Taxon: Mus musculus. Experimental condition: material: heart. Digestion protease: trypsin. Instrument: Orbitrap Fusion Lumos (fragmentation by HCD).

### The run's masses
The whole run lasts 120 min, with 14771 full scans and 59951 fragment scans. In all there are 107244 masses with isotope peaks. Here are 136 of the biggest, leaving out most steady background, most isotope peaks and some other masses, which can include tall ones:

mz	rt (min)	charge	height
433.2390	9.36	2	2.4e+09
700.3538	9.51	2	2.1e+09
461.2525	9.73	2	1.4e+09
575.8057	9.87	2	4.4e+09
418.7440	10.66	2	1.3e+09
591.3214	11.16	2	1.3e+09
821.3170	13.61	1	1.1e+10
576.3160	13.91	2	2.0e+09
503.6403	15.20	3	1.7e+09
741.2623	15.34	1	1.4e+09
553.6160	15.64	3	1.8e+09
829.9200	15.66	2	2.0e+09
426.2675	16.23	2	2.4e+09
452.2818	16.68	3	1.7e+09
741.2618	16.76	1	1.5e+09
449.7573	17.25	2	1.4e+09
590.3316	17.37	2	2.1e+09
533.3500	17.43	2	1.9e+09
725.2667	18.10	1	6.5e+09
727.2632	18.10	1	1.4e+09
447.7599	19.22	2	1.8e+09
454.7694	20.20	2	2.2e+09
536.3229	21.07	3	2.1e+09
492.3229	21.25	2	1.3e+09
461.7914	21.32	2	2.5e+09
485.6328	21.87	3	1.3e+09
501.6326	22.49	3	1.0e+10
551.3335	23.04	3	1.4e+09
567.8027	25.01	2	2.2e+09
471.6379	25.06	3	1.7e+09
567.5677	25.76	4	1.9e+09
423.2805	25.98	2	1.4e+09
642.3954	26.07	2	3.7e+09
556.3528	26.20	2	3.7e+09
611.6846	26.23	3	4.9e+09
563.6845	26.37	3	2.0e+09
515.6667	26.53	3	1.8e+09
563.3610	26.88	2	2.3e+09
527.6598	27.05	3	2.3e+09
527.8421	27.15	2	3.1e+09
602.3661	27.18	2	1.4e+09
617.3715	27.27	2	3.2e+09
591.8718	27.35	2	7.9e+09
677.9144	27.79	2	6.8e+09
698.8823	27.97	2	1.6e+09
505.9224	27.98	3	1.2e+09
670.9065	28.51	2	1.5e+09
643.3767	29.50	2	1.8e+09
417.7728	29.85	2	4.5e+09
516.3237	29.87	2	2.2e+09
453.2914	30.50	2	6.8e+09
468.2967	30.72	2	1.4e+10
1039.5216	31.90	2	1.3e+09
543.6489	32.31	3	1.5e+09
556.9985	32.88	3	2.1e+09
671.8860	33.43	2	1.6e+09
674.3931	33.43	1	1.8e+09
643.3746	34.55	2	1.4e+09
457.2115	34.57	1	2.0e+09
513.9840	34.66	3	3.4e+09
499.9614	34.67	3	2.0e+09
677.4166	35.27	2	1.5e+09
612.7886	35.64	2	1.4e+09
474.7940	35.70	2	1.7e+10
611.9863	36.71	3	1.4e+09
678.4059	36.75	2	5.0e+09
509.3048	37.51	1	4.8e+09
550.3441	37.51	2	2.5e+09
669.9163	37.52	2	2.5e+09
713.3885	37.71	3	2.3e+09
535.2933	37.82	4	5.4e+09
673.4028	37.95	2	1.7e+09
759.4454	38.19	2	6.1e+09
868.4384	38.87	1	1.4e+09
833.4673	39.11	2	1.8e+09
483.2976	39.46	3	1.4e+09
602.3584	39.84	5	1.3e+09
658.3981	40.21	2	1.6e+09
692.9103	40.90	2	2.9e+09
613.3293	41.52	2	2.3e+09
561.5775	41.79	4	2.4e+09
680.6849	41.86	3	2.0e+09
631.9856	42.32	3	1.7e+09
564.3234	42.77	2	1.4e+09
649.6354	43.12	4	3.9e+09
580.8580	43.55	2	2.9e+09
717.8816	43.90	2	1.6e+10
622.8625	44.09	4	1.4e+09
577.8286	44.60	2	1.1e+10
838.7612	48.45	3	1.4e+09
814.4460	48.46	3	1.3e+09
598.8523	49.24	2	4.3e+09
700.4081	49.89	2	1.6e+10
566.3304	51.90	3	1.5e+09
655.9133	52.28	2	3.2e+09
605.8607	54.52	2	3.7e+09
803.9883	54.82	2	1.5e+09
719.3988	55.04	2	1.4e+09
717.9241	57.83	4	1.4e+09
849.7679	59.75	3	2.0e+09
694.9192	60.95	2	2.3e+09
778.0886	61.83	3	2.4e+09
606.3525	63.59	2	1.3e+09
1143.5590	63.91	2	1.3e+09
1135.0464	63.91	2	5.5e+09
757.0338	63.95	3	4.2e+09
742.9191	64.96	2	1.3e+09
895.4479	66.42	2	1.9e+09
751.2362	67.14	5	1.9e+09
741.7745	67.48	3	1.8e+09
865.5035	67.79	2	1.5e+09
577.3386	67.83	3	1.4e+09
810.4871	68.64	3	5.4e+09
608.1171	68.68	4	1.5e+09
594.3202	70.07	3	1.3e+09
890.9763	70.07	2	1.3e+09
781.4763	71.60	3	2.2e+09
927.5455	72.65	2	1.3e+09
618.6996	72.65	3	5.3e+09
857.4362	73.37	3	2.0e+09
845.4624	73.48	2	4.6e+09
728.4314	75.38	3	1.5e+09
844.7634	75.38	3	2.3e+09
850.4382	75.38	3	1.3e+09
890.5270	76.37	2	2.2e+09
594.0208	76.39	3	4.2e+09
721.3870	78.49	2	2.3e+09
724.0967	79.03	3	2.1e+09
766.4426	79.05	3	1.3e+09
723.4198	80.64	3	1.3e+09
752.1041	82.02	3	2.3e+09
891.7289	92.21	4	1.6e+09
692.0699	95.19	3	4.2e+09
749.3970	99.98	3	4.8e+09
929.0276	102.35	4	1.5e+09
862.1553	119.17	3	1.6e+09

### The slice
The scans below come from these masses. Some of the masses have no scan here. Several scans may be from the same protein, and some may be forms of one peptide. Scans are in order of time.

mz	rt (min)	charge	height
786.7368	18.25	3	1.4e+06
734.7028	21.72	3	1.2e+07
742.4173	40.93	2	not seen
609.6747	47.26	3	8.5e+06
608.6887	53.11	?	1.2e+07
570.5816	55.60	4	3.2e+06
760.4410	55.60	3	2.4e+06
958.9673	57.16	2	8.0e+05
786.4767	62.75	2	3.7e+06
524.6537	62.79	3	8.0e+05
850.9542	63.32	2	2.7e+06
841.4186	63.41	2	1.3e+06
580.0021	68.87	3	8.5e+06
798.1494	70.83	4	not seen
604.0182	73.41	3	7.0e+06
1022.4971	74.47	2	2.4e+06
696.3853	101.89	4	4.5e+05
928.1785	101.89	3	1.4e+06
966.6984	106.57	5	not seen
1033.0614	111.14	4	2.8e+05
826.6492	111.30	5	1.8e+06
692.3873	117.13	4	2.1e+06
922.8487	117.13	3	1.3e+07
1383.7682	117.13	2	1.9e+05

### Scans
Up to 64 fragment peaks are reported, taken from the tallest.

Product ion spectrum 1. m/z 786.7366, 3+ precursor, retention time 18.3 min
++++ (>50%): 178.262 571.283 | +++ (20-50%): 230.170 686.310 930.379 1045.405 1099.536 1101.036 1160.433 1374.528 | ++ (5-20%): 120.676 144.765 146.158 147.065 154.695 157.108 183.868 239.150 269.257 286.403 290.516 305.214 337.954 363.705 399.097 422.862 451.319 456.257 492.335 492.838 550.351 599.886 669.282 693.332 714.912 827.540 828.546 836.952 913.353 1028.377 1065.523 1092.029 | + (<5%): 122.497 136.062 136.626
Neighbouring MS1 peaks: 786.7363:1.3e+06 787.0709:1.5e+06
Proposed sequence: RVAEDDEDDDVDTK[TMTpro]K[TMTpro], almost certain
Source protein: Prothymosin alpha (Ptma, P26350)
Explained peaks: b2-NH3+ at 239.150, cleaved tag at 305.214, y1+ at 451.319, b4+ at 456.257, y3++ at 492.838, y4++ at 550.351, b5+ at 571.283, y5++ at 599.886, b6-NH3+ at 669.282, b6+ at 686.310, y7++ at 714.912, y9++ at 836.952, b8-NH3+ at 913.353, b8+ at 930.379, b9-NH3+ at 1028.377, b9+ at 1045.405, b10+ at 1160.433, b12+ at 1374.528

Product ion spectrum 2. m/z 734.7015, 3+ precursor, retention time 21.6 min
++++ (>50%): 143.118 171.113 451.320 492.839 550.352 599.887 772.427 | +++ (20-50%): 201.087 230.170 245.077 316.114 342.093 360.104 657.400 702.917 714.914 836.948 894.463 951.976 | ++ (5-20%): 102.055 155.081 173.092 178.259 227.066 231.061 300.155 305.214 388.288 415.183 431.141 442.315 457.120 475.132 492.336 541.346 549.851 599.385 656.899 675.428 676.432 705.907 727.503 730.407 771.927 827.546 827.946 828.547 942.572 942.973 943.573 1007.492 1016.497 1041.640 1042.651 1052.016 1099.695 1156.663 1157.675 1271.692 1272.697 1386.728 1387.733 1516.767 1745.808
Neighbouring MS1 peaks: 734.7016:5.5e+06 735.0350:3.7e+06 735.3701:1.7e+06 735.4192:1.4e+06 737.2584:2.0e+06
Relative to scan 1, the neutral mass is about 156.11 Da lighter. The peaks in common include that scan's y1+, y3++, y4++, y5++, y7++ and y9++. Shifted by that mass: scan 1's b4+ to 300.155 (b3+ here), b5+ to 415.183 (b4+ here).
Proposed sequence: VAEDDEDDDVDTK[TMTpro]K[TMTpro], almost certain
Source protein: Prothymosin alpha (Ptma, P26350)
Explained peaks: imm E at 102.055, a2+ at 143.118, b2+ at 171.113, int. AE-CO at 173.092, int. AE at 201.087, int. ED-H2O at 227.066, int. DD at 231.061, int. ED at 245.077, b3+ at 300.155, cleaved tag at 305.214, int. AED at 316.114, int. EDD-H2O at 342.093, int. EDD at 360.104, b4+ at 415.183, int. AEDD at 431.141, y2++ at 442.315, y1+ at 451.320, int. DDED at 475.132, y3++ at 492.839, y4-H2O++ at 541.346, y4++ at 550.352, y5++ at 599.887, y6++ at 657.400, y7-H2O++ at 705.907, y7++ at 714.914, y8++ at 772.427, y9-H2O++ at 827.946, y9++ at 836.948, y10++ at 894.463, y11-H2O++ at 942.973, y11++ at 951.976, y12-H2O++ at 1007.492, y12++ at 1016.497, y13++ at 1052.016, y4+ at 1099.695

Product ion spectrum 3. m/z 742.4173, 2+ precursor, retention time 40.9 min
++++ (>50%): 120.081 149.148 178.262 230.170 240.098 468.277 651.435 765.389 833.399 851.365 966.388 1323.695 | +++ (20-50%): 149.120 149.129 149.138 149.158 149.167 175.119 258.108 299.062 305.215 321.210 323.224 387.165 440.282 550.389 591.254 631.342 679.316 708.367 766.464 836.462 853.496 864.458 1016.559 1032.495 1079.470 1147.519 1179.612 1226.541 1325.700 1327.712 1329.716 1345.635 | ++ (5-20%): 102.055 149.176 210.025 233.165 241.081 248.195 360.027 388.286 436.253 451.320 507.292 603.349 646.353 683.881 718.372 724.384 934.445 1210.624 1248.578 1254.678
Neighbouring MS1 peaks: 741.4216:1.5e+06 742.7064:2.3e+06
Proposed sequence: [TMTpro]-YYSDTK[TMTpro]V, almost certain
Source protein: Electron transfer flavoprotein regulatory factor 1 (Etfrf1, Q91V16)
Explained peaks: cleaved tag at 305.215, a1+ at 440.282, b1+ at 468.277, y2+ at 550.389, a2+ at 603.349, b2+ at 631.342, y3+ at 651.435, b6++ at 683.881, b3+ at 718.372, y4+ at 766.464, b4+ at 833.399, y5-NH3+ at 836.462, y5+ at 853.496, b5+ at 934.445, y6+ at 1016.559

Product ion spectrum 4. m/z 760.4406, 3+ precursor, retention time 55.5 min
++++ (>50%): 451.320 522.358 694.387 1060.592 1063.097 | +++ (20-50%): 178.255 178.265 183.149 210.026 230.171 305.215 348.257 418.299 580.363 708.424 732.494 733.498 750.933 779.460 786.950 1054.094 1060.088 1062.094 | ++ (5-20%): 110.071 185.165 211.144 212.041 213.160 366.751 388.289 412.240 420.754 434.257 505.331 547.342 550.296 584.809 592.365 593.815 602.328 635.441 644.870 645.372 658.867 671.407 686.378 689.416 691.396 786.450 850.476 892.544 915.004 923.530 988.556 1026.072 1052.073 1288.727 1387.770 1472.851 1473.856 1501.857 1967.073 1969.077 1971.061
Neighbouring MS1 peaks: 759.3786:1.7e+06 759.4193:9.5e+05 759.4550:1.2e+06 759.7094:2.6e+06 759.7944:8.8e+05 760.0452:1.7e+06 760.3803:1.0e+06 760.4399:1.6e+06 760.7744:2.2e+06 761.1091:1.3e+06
Proposed sequence: [TMTpro]-ELHRFESIAIAQEK[TMTpro], almost certain
Source protein: Transmembrane protein 65 (Tmem65, Q4VAE3)
Explained peaks: imm H at 110.071, cleaved tag at 305.215, b4-NH3++ at 412.240, b4++ at 420.754, b1+ at 434.257, y1+ at 451.320, b2+ at 547.342, b6-NH3++ at 550.296, y2+ at 580.363, b7-NH3++ at 593.815, b7++ at 602.328, b8++ at 658.867, y3-NH3+ at 691.396, b9++ at 694.387, y3+ at 708.424, b10++ at 750.933, y4+ at 779.460, b11++ at 786.450, b11++ isotope at 786.950, b12++ at 850.476, y5+ at 892.544, b13++ at 915.004, y13++ at 923.530, b9+ at 1387.770

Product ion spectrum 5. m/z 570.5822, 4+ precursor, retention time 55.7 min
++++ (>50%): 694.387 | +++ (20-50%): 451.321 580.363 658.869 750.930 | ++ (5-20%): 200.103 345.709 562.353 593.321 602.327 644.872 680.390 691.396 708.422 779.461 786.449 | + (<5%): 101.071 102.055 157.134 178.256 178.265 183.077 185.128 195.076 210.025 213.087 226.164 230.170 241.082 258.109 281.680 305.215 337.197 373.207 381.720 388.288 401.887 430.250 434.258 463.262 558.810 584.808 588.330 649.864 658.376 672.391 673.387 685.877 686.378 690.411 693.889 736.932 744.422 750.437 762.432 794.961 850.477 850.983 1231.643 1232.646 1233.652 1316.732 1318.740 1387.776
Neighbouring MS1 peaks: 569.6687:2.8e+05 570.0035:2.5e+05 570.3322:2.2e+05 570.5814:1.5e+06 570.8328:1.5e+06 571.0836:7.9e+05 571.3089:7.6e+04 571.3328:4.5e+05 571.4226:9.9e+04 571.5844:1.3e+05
Same neutral mass as scan 4, at another charge and at about the same time. Shared peaks include that scan's b9++, b10++, b11++, b12++, y1+, y2+, y3+ and y4+.
Proposed sequence: [TMTpro]-ELHRFESIAIAQEK[TMTpro], almost certain
Source protein: Transmembrane protein 65 (Tmem65, Q4VAE3)
Explained peaks: imm Q at 101.071, imm E at 102.055, int. IA-CO at 157.134, int. IA at 185.128, int. AQ at 200.103, y1++ at 226.164, int. QE at 258.109, y2-H2O++ at 281.680, cleaved tag at 305.215, y3-H2O++ at 345.709, y4-NH3++ at 381.720, b7+++ at 401.887, b1+ at 434.258, y1+ at 451.321, b9+++ at 463.262, b6++ at 558.810, y2-H2O+ at 562.353, y2+ at 580.363, b7-H2O++ at 593.321, b7++ at 602.327, b8-H2O++ at 649.864, b8++ at 658.869, b9-NH3++ at 685.877, b9-NH3++ isotope at 686.378, y3-H2O+ at 690.411, y3-NH3+ at 691.396, b9++ at 694.387, y3+ at 708.422, b10++ at 750.930, y4-NH3+ at 762.432, y4+ at 779.461, b11++ at 786.449, b12++ at 850.477, b12++ isotope at 850.983, b8+ at 1316.732, b9+ at 1387.776

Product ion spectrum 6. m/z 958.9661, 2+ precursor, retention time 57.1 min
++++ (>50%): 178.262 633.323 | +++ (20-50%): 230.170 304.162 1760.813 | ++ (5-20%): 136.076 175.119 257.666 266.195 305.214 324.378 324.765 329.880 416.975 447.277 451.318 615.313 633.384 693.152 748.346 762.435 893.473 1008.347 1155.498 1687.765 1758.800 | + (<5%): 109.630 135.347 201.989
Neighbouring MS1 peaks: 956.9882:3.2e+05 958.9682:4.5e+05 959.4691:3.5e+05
Proposed sequence: [Acetyl]-ASK[TMTpro]EMFEDTVEER, almost certain
Source protein: Histone-binding protein RBBP7 (Rbbp7, Q60973)
Explained peaks: y1+ at 175.119, y2+ at 304.162, cleaved tag at 305.214, y5-H2O+ at 615.313, y5+ at 633.323, b3+ at 633.384, y6+ at 748.346, b4+ at 762.435, b5+ at 893.473, y9+ at 1155.498

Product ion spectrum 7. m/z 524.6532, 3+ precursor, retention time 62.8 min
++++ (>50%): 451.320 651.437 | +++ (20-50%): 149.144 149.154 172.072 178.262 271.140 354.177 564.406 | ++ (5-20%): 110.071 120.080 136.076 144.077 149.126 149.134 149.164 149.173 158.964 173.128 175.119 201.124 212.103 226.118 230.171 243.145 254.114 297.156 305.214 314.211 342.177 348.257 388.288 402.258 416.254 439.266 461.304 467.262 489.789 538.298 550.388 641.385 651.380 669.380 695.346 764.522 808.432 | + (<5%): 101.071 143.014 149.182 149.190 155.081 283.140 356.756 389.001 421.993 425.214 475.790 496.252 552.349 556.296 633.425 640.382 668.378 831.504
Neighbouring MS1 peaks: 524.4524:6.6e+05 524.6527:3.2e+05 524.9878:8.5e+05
Proposed sequence: NGVAPGAQILSIK[TMTpro], almost certain
Source protein: Tripeptidyl-peptidase 2 (Tpp2, Q64514)
Explained peaks: imm Q at 101.071, a2+ at 144.077, int. PG at 155.081, b2+ at 172.072, int. LS-CO at 173.128, int. LS at 201.124, int. APG at 226.118, a3+ at 243.145, b3-NH3+ at 254.114, b3+ at 271.140, int. APGA at 297.156, cleaved tag at 305.214, b4+ at 342.177, int. PGAQ at 354.177, y1+ at 451.320, int. PGAQI at 467.262, b6+ at 496.252, y2+ at 564.406, y3-H2O+ at 633.425, y3+ at 651.437, b8+ at 695.346, y4+ at 764.522, b9+ at 808.432

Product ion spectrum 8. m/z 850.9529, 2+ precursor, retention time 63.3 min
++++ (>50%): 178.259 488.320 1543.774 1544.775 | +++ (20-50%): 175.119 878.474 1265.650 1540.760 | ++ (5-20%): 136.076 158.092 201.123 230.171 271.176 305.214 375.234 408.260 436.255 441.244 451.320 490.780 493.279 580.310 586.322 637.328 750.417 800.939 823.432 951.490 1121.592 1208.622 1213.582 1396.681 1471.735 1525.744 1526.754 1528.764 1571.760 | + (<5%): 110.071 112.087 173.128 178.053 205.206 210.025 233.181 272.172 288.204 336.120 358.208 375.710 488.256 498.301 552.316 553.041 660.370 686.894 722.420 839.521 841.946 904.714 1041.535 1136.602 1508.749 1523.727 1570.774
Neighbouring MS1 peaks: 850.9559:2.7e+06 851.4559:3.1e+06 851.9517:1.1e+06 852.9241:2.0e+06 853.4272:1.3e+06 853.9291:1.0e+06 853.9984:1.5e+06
Proposed sequence: [TMTpro]-MGSGIQYGDISLR, almost certain
Source protein: Ras-related protein Rab-4B (Rab4b, Q91ZR1)
Explained peaks: imm R-NH3 at 112.087, imm Y at 136.076, y1-NH3+ at 158.092, int. IS-CO at 173.128, y1+ at 175.119, int. IS at 201.123, y2-NH3+ at 271.176, y2+ at 288.204, cleaved tag at 305.214, int. YGD at 336.120, y3-NH3+ at 358.208, y3+ at 375.234, a1+ at 408.260, b1+ at 436.255, y4+ at 488.320, b2+ at 493.279, a3+ at 552.316, b3+ at 580.310, y5-NH3+ at 586.322, b4+ at 637.328, y6+ at 660.370, a5+ at 722.420, b5+ at 750.417, y7+ at 823.432, parent-H2O++ at 841.946, b6+ at 878.474, y8+ at 951.490, b7+ at 1041.535, y10+ at 1121.592, y11+ at 1208.622, b9+ at 1213.582, y12+ at 1265.650, b11-NH3+ at 1396.681

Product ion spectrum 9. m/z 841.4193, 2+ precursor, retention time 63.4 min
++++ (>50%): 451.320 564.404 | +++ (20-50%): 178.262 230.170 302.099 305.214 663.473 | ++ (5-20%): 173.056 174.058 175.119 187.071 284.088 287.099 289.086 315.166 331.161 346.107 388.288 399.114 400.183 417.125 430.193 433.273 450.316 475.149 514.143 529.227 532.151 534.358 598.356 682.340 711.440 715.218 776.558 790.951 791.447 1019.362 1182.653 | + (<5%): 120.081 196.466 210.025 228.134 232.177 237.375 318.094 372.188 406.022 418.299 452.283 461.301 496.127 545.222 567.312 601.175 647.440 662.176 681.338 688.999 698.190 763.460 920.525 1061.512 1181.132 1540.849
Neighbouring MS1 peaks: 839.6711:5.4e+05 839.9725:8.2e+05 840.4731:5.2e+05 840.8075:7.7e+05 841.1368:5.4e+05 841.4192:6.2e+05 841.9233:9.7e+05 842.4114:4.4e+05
Proposed sequence: [Acetyl]-MDGEDDSNLVIK[TMTpro], almost certain
Source protein: PSME3-interacting protein (Psme3ip1, Q91WE2)
Explained peaks: int. DG at 173.056, b1+ at 174.058, int. GE at 187.071, int. NL at 228.134, int. DGE-H2O at 284.088, b2+ at 289.086, int. DGE at 302.099, cleaved tag at 305.214, int. SNL at 315.166, int. DDS at 318.094, b3+ at 346.107, int. DGED at 417.125, int. DSNL at 430.193, y1+ at 451.320, b4+ at 475.149, y2+ at 564.404, y3+ at 663.473, y4+ at 776.558, b9+ at 1019.362

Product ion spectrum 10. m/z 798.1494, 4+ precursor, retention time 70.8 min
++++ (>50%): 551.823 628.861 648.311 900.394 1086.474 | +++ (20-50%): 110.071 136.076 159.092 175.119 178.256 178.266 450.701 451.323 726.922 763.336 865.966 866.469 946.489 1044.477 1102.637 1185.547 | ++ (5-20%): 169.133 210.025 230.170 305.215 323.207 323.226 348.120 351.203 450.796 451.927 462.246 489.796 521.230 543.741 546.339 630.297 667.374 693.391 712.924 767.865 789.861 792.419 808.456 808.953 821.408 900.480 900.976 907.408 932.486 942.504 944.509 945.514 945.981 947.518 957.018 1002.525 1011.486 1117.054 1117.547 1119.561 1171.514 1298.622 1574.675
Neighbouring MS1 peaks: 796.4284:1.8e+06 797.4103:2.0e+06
Proposed sequence: [TMTpro]-K[TMTpro]YSDPGPVYDC[Carbamidomethyl]LVWHDGETWR as its M+1 isotope, almost certain
Source protein: Tripeptidyl-peptidase 2 (Tpp2, Q64514)
Explained peaks: imm H at 110.071, imm Y at 136.076, imm W at 159.092, y1+ at 175.119, cleaved tag at 305.215, int. PGPV at 351.203, y7++ at 450.701, b2++ at 450.796, y3+ at 462.246, y8++ at 543.741, b4++ at 551.823, b6++ at 628.861, y5-H2O+ at 630.297, y5+ at 648.311, b8++ at 726.922, y6+ at 763.336, b9++ at 808.456, b9++ isotope at 808.953, b10++ at 865.966, b10++ isotope at 866.469, y7+ at 900.394, b11++ at 945.981, b11++ isotope at 946.489, b12++ at 1002.525, y8+ at 1086.474, b4+ at 1102.637, y9+ at 1185.547, y10+ at 1298.622

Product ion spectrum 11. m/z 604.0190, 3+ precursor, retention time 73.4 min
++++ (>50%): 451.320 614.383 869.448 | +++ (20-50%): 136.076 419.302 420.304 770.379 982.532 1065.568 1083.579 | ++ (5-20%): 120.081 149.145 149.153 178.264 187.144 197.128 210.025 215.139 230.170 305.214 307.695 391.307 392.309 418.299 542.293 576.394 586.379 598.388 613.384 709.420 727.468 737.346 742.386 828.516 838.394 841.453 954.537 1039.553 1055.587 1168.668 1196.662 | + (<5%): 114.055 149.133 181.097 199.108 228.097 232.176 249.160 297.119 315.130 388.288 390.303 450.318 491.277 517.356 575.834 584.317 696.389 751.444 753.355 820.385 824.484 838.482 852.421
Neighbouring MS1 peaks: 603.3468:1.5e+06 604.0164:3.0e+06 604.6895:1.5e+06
Proposed sequence: [Acetyl]-ANSLRGEVLTLYK[TMTpro], almost certain
Source protein: Electron transfer flavoprotein regulatory factor 1 (Etfrf1, Q91V16)
Explained peaks: b1+ at 114.055, imm Y at 136.076, int. LT-CO at 187.144, int. LT-H2O at 197.128, int. LT at 215.139, b2+ at 228.097, b3-H2O+ at 297.119, cleaved tag at 305.214, y2++ at 307.695, b3+ at 315.130, y1+ at 451.320, b10++ at 542.293, b5+ at 584.317, y2+ at 614.383, y3+ at 727.468, a7+ at 742.386, b7-NH3+ at 753.355, b7+ at 770.379, y4+ at 828.516, a8+ at 841.453, b8-NH3+ at 852.421, b8+ at 869.448, a9+ at 954.537, b9+ at 982.532, a10+ at 1055.587, b10-H2O+ at 1065.568, b10+ at 1083.579, a11+ at 1168.668, b11+ at 1196.662

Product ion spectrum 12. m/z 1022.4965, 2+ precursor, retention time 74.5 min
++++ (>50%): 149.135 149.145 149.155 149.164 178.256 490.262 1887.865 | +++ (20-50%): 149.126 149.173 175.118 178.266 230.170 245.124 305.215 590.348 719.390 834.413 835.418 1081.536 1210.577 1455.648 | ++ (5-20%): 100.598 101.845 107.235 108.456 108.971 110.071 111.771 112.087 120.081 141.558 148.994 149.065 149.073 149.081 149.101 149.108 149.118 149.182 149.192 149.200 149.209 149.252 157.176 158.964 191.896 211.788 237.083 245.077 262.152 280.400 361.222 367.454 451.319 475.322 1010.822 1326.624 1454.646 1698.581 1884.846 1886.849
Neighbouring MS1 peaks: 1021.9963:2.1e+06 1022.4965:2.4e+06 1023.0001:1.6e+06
Proposed sequence: [TMTpro]-GLDEDETN[Deamidated]FLDEVSR, more likely than not
Source protein: PSME3-interacting protein (Psme3ip1, Q91WE2), if the peptide is right
Explained peaks: imm R-NH3 at 112.087, imm F at 120.081, y1+ at 175.118, y2-NH3+ at 245.124, y2+ at 262.152, cleaved tag at 305.215, y3+ at 361.222, b2+ at 475.322, y4+ at 490.262, b3+ at 590.348, b4+ at 719.390, b5+ at 834.413, y9+ at 1081.536, y10+ at 1210.577, b9+ at 1326.624, y12+ at 1454.646, y12+ isotope at 1455.648

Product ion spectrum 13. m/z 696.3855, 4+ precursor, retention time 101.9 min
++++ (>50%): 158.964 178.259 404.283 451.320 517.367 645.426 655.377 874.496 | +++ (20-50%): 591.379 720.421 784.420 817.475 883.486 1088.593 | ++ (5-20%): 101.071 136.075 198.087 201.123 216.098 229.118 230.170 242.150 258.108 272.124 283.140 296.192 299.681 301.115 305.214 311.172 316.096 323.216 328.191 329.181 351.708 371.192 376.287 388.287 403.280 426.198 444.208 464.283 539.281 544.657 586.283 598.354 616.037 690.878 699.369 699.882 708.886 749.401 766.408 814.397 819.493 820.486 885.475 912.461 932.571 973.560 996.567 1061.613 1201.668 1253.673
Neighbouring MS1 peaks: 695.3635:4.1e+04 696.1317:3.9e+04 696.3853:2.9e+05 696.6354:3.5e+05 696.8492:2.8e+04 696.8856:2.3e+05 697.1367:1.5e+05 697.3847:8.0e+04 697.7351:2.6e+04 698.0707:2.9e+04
Proposed sequence: [TMTpro]-VIQGDGVDINTLQEIVEGM[Oxidation]K[TMTpro], almost certain
Source protein: Nicotinamide phosphoribosyltransferase (Nampt, Q99KQ4)
Explained peaks: imm Q at 101.071, int. NT-H2O at 198.087, int. DI-CO at 201.123, int. NT at 216.098, int. DI at 229.118, int. IQ at 242.150, int. QE at 258.108, int. DGV at 272.124, y3-CH4SO++ at 296.192, y2++ at 299.681, int. QGD at 301.115, cleaved tag at 305.214, int. INT-H2O at 311.172, y3++ at 328.191, int. INT at 329.181, int. LQE at 371.192, a1+ at 376.287, b1+ at 404.283, int. DINT at 444.208, y1+ at 451.320, b2+ at 517.367, y3-CH4SO+ at 591.379, y2+ at 598.354, b3+ at 645.426, y3+ at 655.377, y4-CH4SO+ at 720.421, y4-H2O+ at 766.408, y4+ at 784.420, b5+ at 817.475, y5-CH4SO+ at 819.493, b6+ at 874.496, y5+ at 883.486, y6-CH4SO+ at 932.571, b7+ at 973.560, y6+ at 996.567, y7-CH4SO+ at 1061.613, b8+ at 1088.593, b9+ at 1201.668, y8+ at 1253.673

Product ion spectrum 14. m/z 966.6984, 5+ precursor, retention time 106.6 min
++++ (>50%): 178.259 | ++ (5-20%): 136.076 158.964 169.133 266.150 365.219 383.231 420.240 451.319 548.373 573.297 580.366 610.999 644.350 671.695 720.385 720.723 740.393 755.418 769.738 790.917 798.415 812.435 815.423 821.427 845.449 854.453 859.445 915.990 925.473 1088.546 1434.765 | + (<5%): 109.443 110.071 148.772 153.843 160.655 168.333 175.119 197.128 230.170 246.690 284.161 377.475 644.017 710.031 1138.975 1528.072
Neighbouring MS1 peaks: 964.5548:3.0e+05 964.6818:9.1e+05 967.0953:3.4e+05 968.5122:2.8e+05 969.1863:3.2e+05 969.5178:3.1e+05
Proposed sequence: [TMTpro]-DHEK[TMTpro]DAFEHIVTQFSSVPVSVVSDSYDIYNAC[Carbamidomethyl]EK[TMTpro] as its M+1 isotope, highly likely
Source protein: Nicotinamide phosphoribosyltransferase (Nampt, Q99KQ4)
Explained peaks: imm H at 110.071, imm Y at 136.076, int. SVP-H2O at 266.150, int. SVP at 284.161, int. SVPV at 383.231, b1+ at 420.240, y1+ at 451.319, b9+++ at 573.297, y2+ at 580.366, b10+++ at 610.999, b11+++ at 644.017, b6-NH3++ at 644.350, b13+++ at 720.385, b13+++ isotope at 720.723, y3+ at 740.393, b8++ at 790.917, b15+++ at 798.415, b9++ at 859.445, b10++ at 915.990, y5+ at 925.473, y6+ at 1088.546, b7-NH3+ at 1434.765

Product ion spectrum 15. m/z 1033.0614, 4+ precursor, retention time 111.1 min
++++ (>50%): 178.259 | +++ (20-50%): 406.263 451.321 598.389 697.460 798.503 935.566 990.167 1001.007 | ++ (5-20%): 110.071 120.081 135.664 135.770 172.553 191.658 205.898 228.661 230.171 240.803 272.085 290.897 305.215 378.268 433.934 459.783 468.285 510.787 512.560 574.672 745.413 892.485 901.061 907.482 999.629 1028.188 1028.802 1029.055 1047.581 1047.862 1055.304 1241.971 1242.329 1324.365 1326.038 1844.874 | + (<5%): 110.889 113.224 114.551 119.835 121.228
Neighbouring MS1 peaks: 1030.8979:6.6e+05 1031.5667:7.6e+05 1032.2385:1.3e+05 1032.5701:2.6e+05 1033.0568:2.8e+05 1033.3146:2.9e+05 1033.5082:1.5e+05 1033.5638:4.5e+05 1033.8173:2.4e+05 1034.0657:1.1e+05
Proposed sequence: [TMTpro]-TPAGNFVTLEEGK[TMTpro]GDLEEYGHDLLHTVFK[TMTpro], highly likely
Source protein: Nicotinamide phosphoribosyltransferase (Nampt, Q99KQ4)
Explained peaks: imm H at 110.071, imm F at 120.081, cleaved tag at 305.215, a1+ at 378.268, b1+ at 406.263, y1+ at 451.321, y5++ at 468.285, y2+ at 598.389, y3+ at 697.460, b5+ at 745.413, y4+ at 798.503, b6+ at 892.485, y27++++ at 907.482, y5+ at 935.566, b22+++ at 990.167, parent-NH3++++ at 1028.802, parent-NH3++++ isotope at 1029.055

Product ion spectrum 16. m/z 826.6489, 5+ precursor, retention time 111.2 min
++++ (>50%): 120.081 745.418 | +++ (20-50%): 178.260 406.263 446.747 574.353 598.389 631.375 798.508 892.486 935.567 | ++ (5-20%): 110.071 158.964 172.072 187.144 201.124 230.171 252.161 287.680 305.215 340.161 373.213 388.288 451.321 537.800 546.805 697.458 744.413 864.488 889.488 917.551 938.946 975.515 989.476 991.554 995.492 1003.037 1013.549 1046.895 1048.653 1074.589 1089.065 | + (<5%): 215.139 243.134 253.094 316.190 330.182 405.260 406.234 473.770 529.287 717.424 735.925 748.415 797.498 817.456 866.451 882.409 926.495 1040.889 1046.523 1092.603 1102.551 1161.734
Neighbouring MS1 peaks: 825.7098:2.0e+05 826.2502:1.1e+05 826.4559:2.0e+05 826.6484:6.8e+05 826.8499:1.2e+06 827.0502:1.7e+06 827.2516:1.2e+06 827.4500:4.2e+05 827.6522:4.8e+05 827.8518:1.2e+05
The same neutral mass as scan 15, at another charge and at about the same time. Shared peaks include scan 15's b1+, b5+, b6+, y1+, y2+, y3+, y4+ and y5+.
Proposed sequence: [TMTpro]-TPAGNFVTLEEGK[TMTpro]GDLEEYGHDLLHTVFK[TMTpro], almost certain
Source protein: Nicotinamide phosphoribosyltransferase (Nampt, Q99KQ4)
Explained peaks: imm H at 110.071, imm F at 120.081, int. GN at 172.072, int. TL-CO at 187.144, int. VT at 201.124, int. TL at 215.139, int. LE at 243.134, int. HD at 253.094, cleaved tag at 305.215, int. PAGN at 340.161, b1+ at 406.263, y1+ at 451.321, b3+ at 574.353, y2+ at 598.389, b4+ at 631.375, y3+ at 697.458, a5+ at 717.424, y10++ at 735.925, b5+ at 745.418, int. EEGK[TMTpro] at 748.415, y4+ at 798.508, y11++ at 817.456, a6+ at 864.488, y18+++ at 889.488, b6+ at 892.486, y5-H2O+ at 917.551, y5+ at 935.567, y20+++ at 975.515, b7+ at 991.554, y14++ at 1003.037, y22+++ at 1046.895, y6+ at 1048.653, b8-H2O+ at 1074.589, y16++ at 1089.065, b8+ at 1092.603, y7+ at 1161.734

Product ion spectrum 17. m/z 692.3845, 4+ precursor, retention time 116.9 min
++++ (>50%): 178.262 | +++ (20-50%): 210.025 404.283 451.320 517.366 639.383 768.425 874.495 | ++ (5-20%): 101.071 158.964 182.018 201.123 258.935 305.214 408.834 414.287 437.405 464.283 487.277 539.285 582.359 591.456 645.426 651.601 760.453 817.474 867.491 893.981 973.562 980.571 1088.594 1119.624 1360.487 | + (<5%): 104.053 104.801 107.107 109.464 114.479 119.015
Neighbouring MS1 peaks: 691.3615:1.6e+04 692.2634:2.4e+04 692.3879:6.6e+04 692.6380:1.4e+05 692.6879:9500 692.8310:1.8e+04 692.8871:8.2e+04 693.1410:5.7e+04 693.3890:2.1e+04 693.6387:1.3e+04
Against scan 13, this peptide measures about 16.00 Da lighter. The peaks in common include that scan's b1+, b2+, b3+, b5+, b6+, b7+, b8+ and y1+. Shifted by that mass: scan 13's y2+ to 582.359, y3+ to 639.383, y4+ to 768.425, y5+ to 867.491, y6+ to 980.571.
Proposed sequence: [TMTpro]-VIQGDGVDINTLQEIVEGMK[TMTpro], almost certain
Source protein: Nicotinamide phosphoribosyltransferase (Nampt, Q99KQ4)
Explained peaks: imm Q at 101.071, imm M at 104.053, cleaved tag at 305.214, b1+ at 404.283, y1+ at 451.320, b2+ at 517.366, y2+ at 582.359, y3+ at 639.383, b3+ at 645.426, y4+ at 768.425, b5+ at 817.474, y5+ at 867.491, b6+ at 874.495, b7+ at 973.562, y6+ at 980.571, b8+ at 1088.594

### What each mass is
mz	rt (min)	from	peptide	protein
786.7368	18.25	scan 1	RVAEDDEDDDVDTK[TMTpro]K[TMTpro]	Ptma
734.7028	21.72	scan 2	VAEDDEDDDVDTK[TMTpro]K[TMTpro]	Ptma
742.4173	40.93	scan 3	[TMTpro]-YYSDTK[TMTpro]V	Etfrf1
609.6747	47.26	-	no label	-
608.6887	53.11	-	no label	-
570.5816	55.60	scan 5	[TMTpro]-ELHRFESIAIAQEK[TMTpro]	Tmem65
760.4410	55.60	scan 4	[TMTpro]-ELHRFESIAIAQEK[TMTpro]	Tmem65
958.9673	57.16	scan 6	[Acetyl]-ASK[TMTpro]EMFEDTVEER	Rbbp7
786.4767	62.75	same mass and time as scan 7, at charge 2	NGVAPGAQILSIK[TMTpro]	Tpp2
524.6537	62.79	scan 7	NGVAPGAQILSIK[TMTpro]	Tpp2
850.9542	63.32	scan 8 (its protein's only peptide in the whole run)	[TMTpro]-MGSGIQYGDISLR	Rab4b (rests on one peptide)
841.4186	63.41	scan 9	[Acetyl]-MDGEDDSNLVIK[TMTpro]	Psme3ip1
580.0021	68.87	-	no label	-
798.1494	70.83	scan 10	[TMTpro]-K[TMTpro]YSDPGPVYDC[Carbamidomethyl]LVWHDGETWR as its M+1 isotope	Tpp2
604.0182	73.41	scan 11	[Acetyl]-ANSLRGEVLTLYK[TMTpro]	Etfrf1
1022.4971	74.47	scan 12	[TMTpro]-GLDEDETN[Deamidated]FLDEVSR (uncertain)	Psme3ip1, if the peptide is right
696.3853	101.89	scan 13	[TMTpro]-VIQGDGVDINTLQEIVEGM[Oxidation]K[TMTpro]	Nampt
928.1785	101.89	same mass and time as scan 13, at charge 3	[TMTpro]-VIQGDGVDINTLQEIVEGM[Oxidation]K[TMTpro]	Nampt
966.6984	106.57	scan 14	[TMTpro]-DHEK[TMTpro]DAFEHIVTQFSSVPVSVVSDSYDIYNAC[Carbamidomethyl]EK[TMTpro] as its M+1 isotope	Nampt
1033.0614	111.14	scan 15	[TMTpro]-TPAGNFVTLEEGK[TMTpro]GDLEEYGHDLLHTVFK[TMTpro]	Nampt
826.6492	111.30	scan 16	[TMTpro]-TPAGNFVTLEEGK[TMTpro]GDLEEYGHDLLHTVFK[TMTpro]	Nampt
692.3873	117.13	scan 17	[TMTpro]-VIQGDGVDINTLQEIVEGMK[TMTpro]	Nampt
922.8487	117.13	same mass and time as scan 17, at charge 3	[TMTpro]-VIQGDGVDINTLQEIVEGMK[TMTpro]	Nampt
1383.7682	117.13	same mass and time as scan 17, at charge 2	[TMTpro]-VIQGDGVDINTLQEIVEGMK[TMTpro]	Nampt

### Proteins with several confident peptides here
- Scans 1 and 2: 2 peptides of Prothymosin alpha (Ptma, P26350). These scans cover residues 90-104 of its 111 residues.
- Scans 3 and 11: 2 peptides of Electron transfer flavoprotein regulatory factor 1 (Etfrf1, Q91V16). These scans cover residues 2-14 and 80-86 of its 86 residues.
- Scans 7 and 10: 2 peptides of Tripeptidyl-peptidase 2 (Tpp2, Q64514). These scans cover residues 187-207 and 283-295 of its 1262 residues.
- Scans 13, 14, 15, 16 and 17: 3 peptides of Nicotinamide phosphoribosyltransferase (Nampt, Q99KQ4). These scans cover residues 256-289, 350-369 and 435-463 of its 491 residues.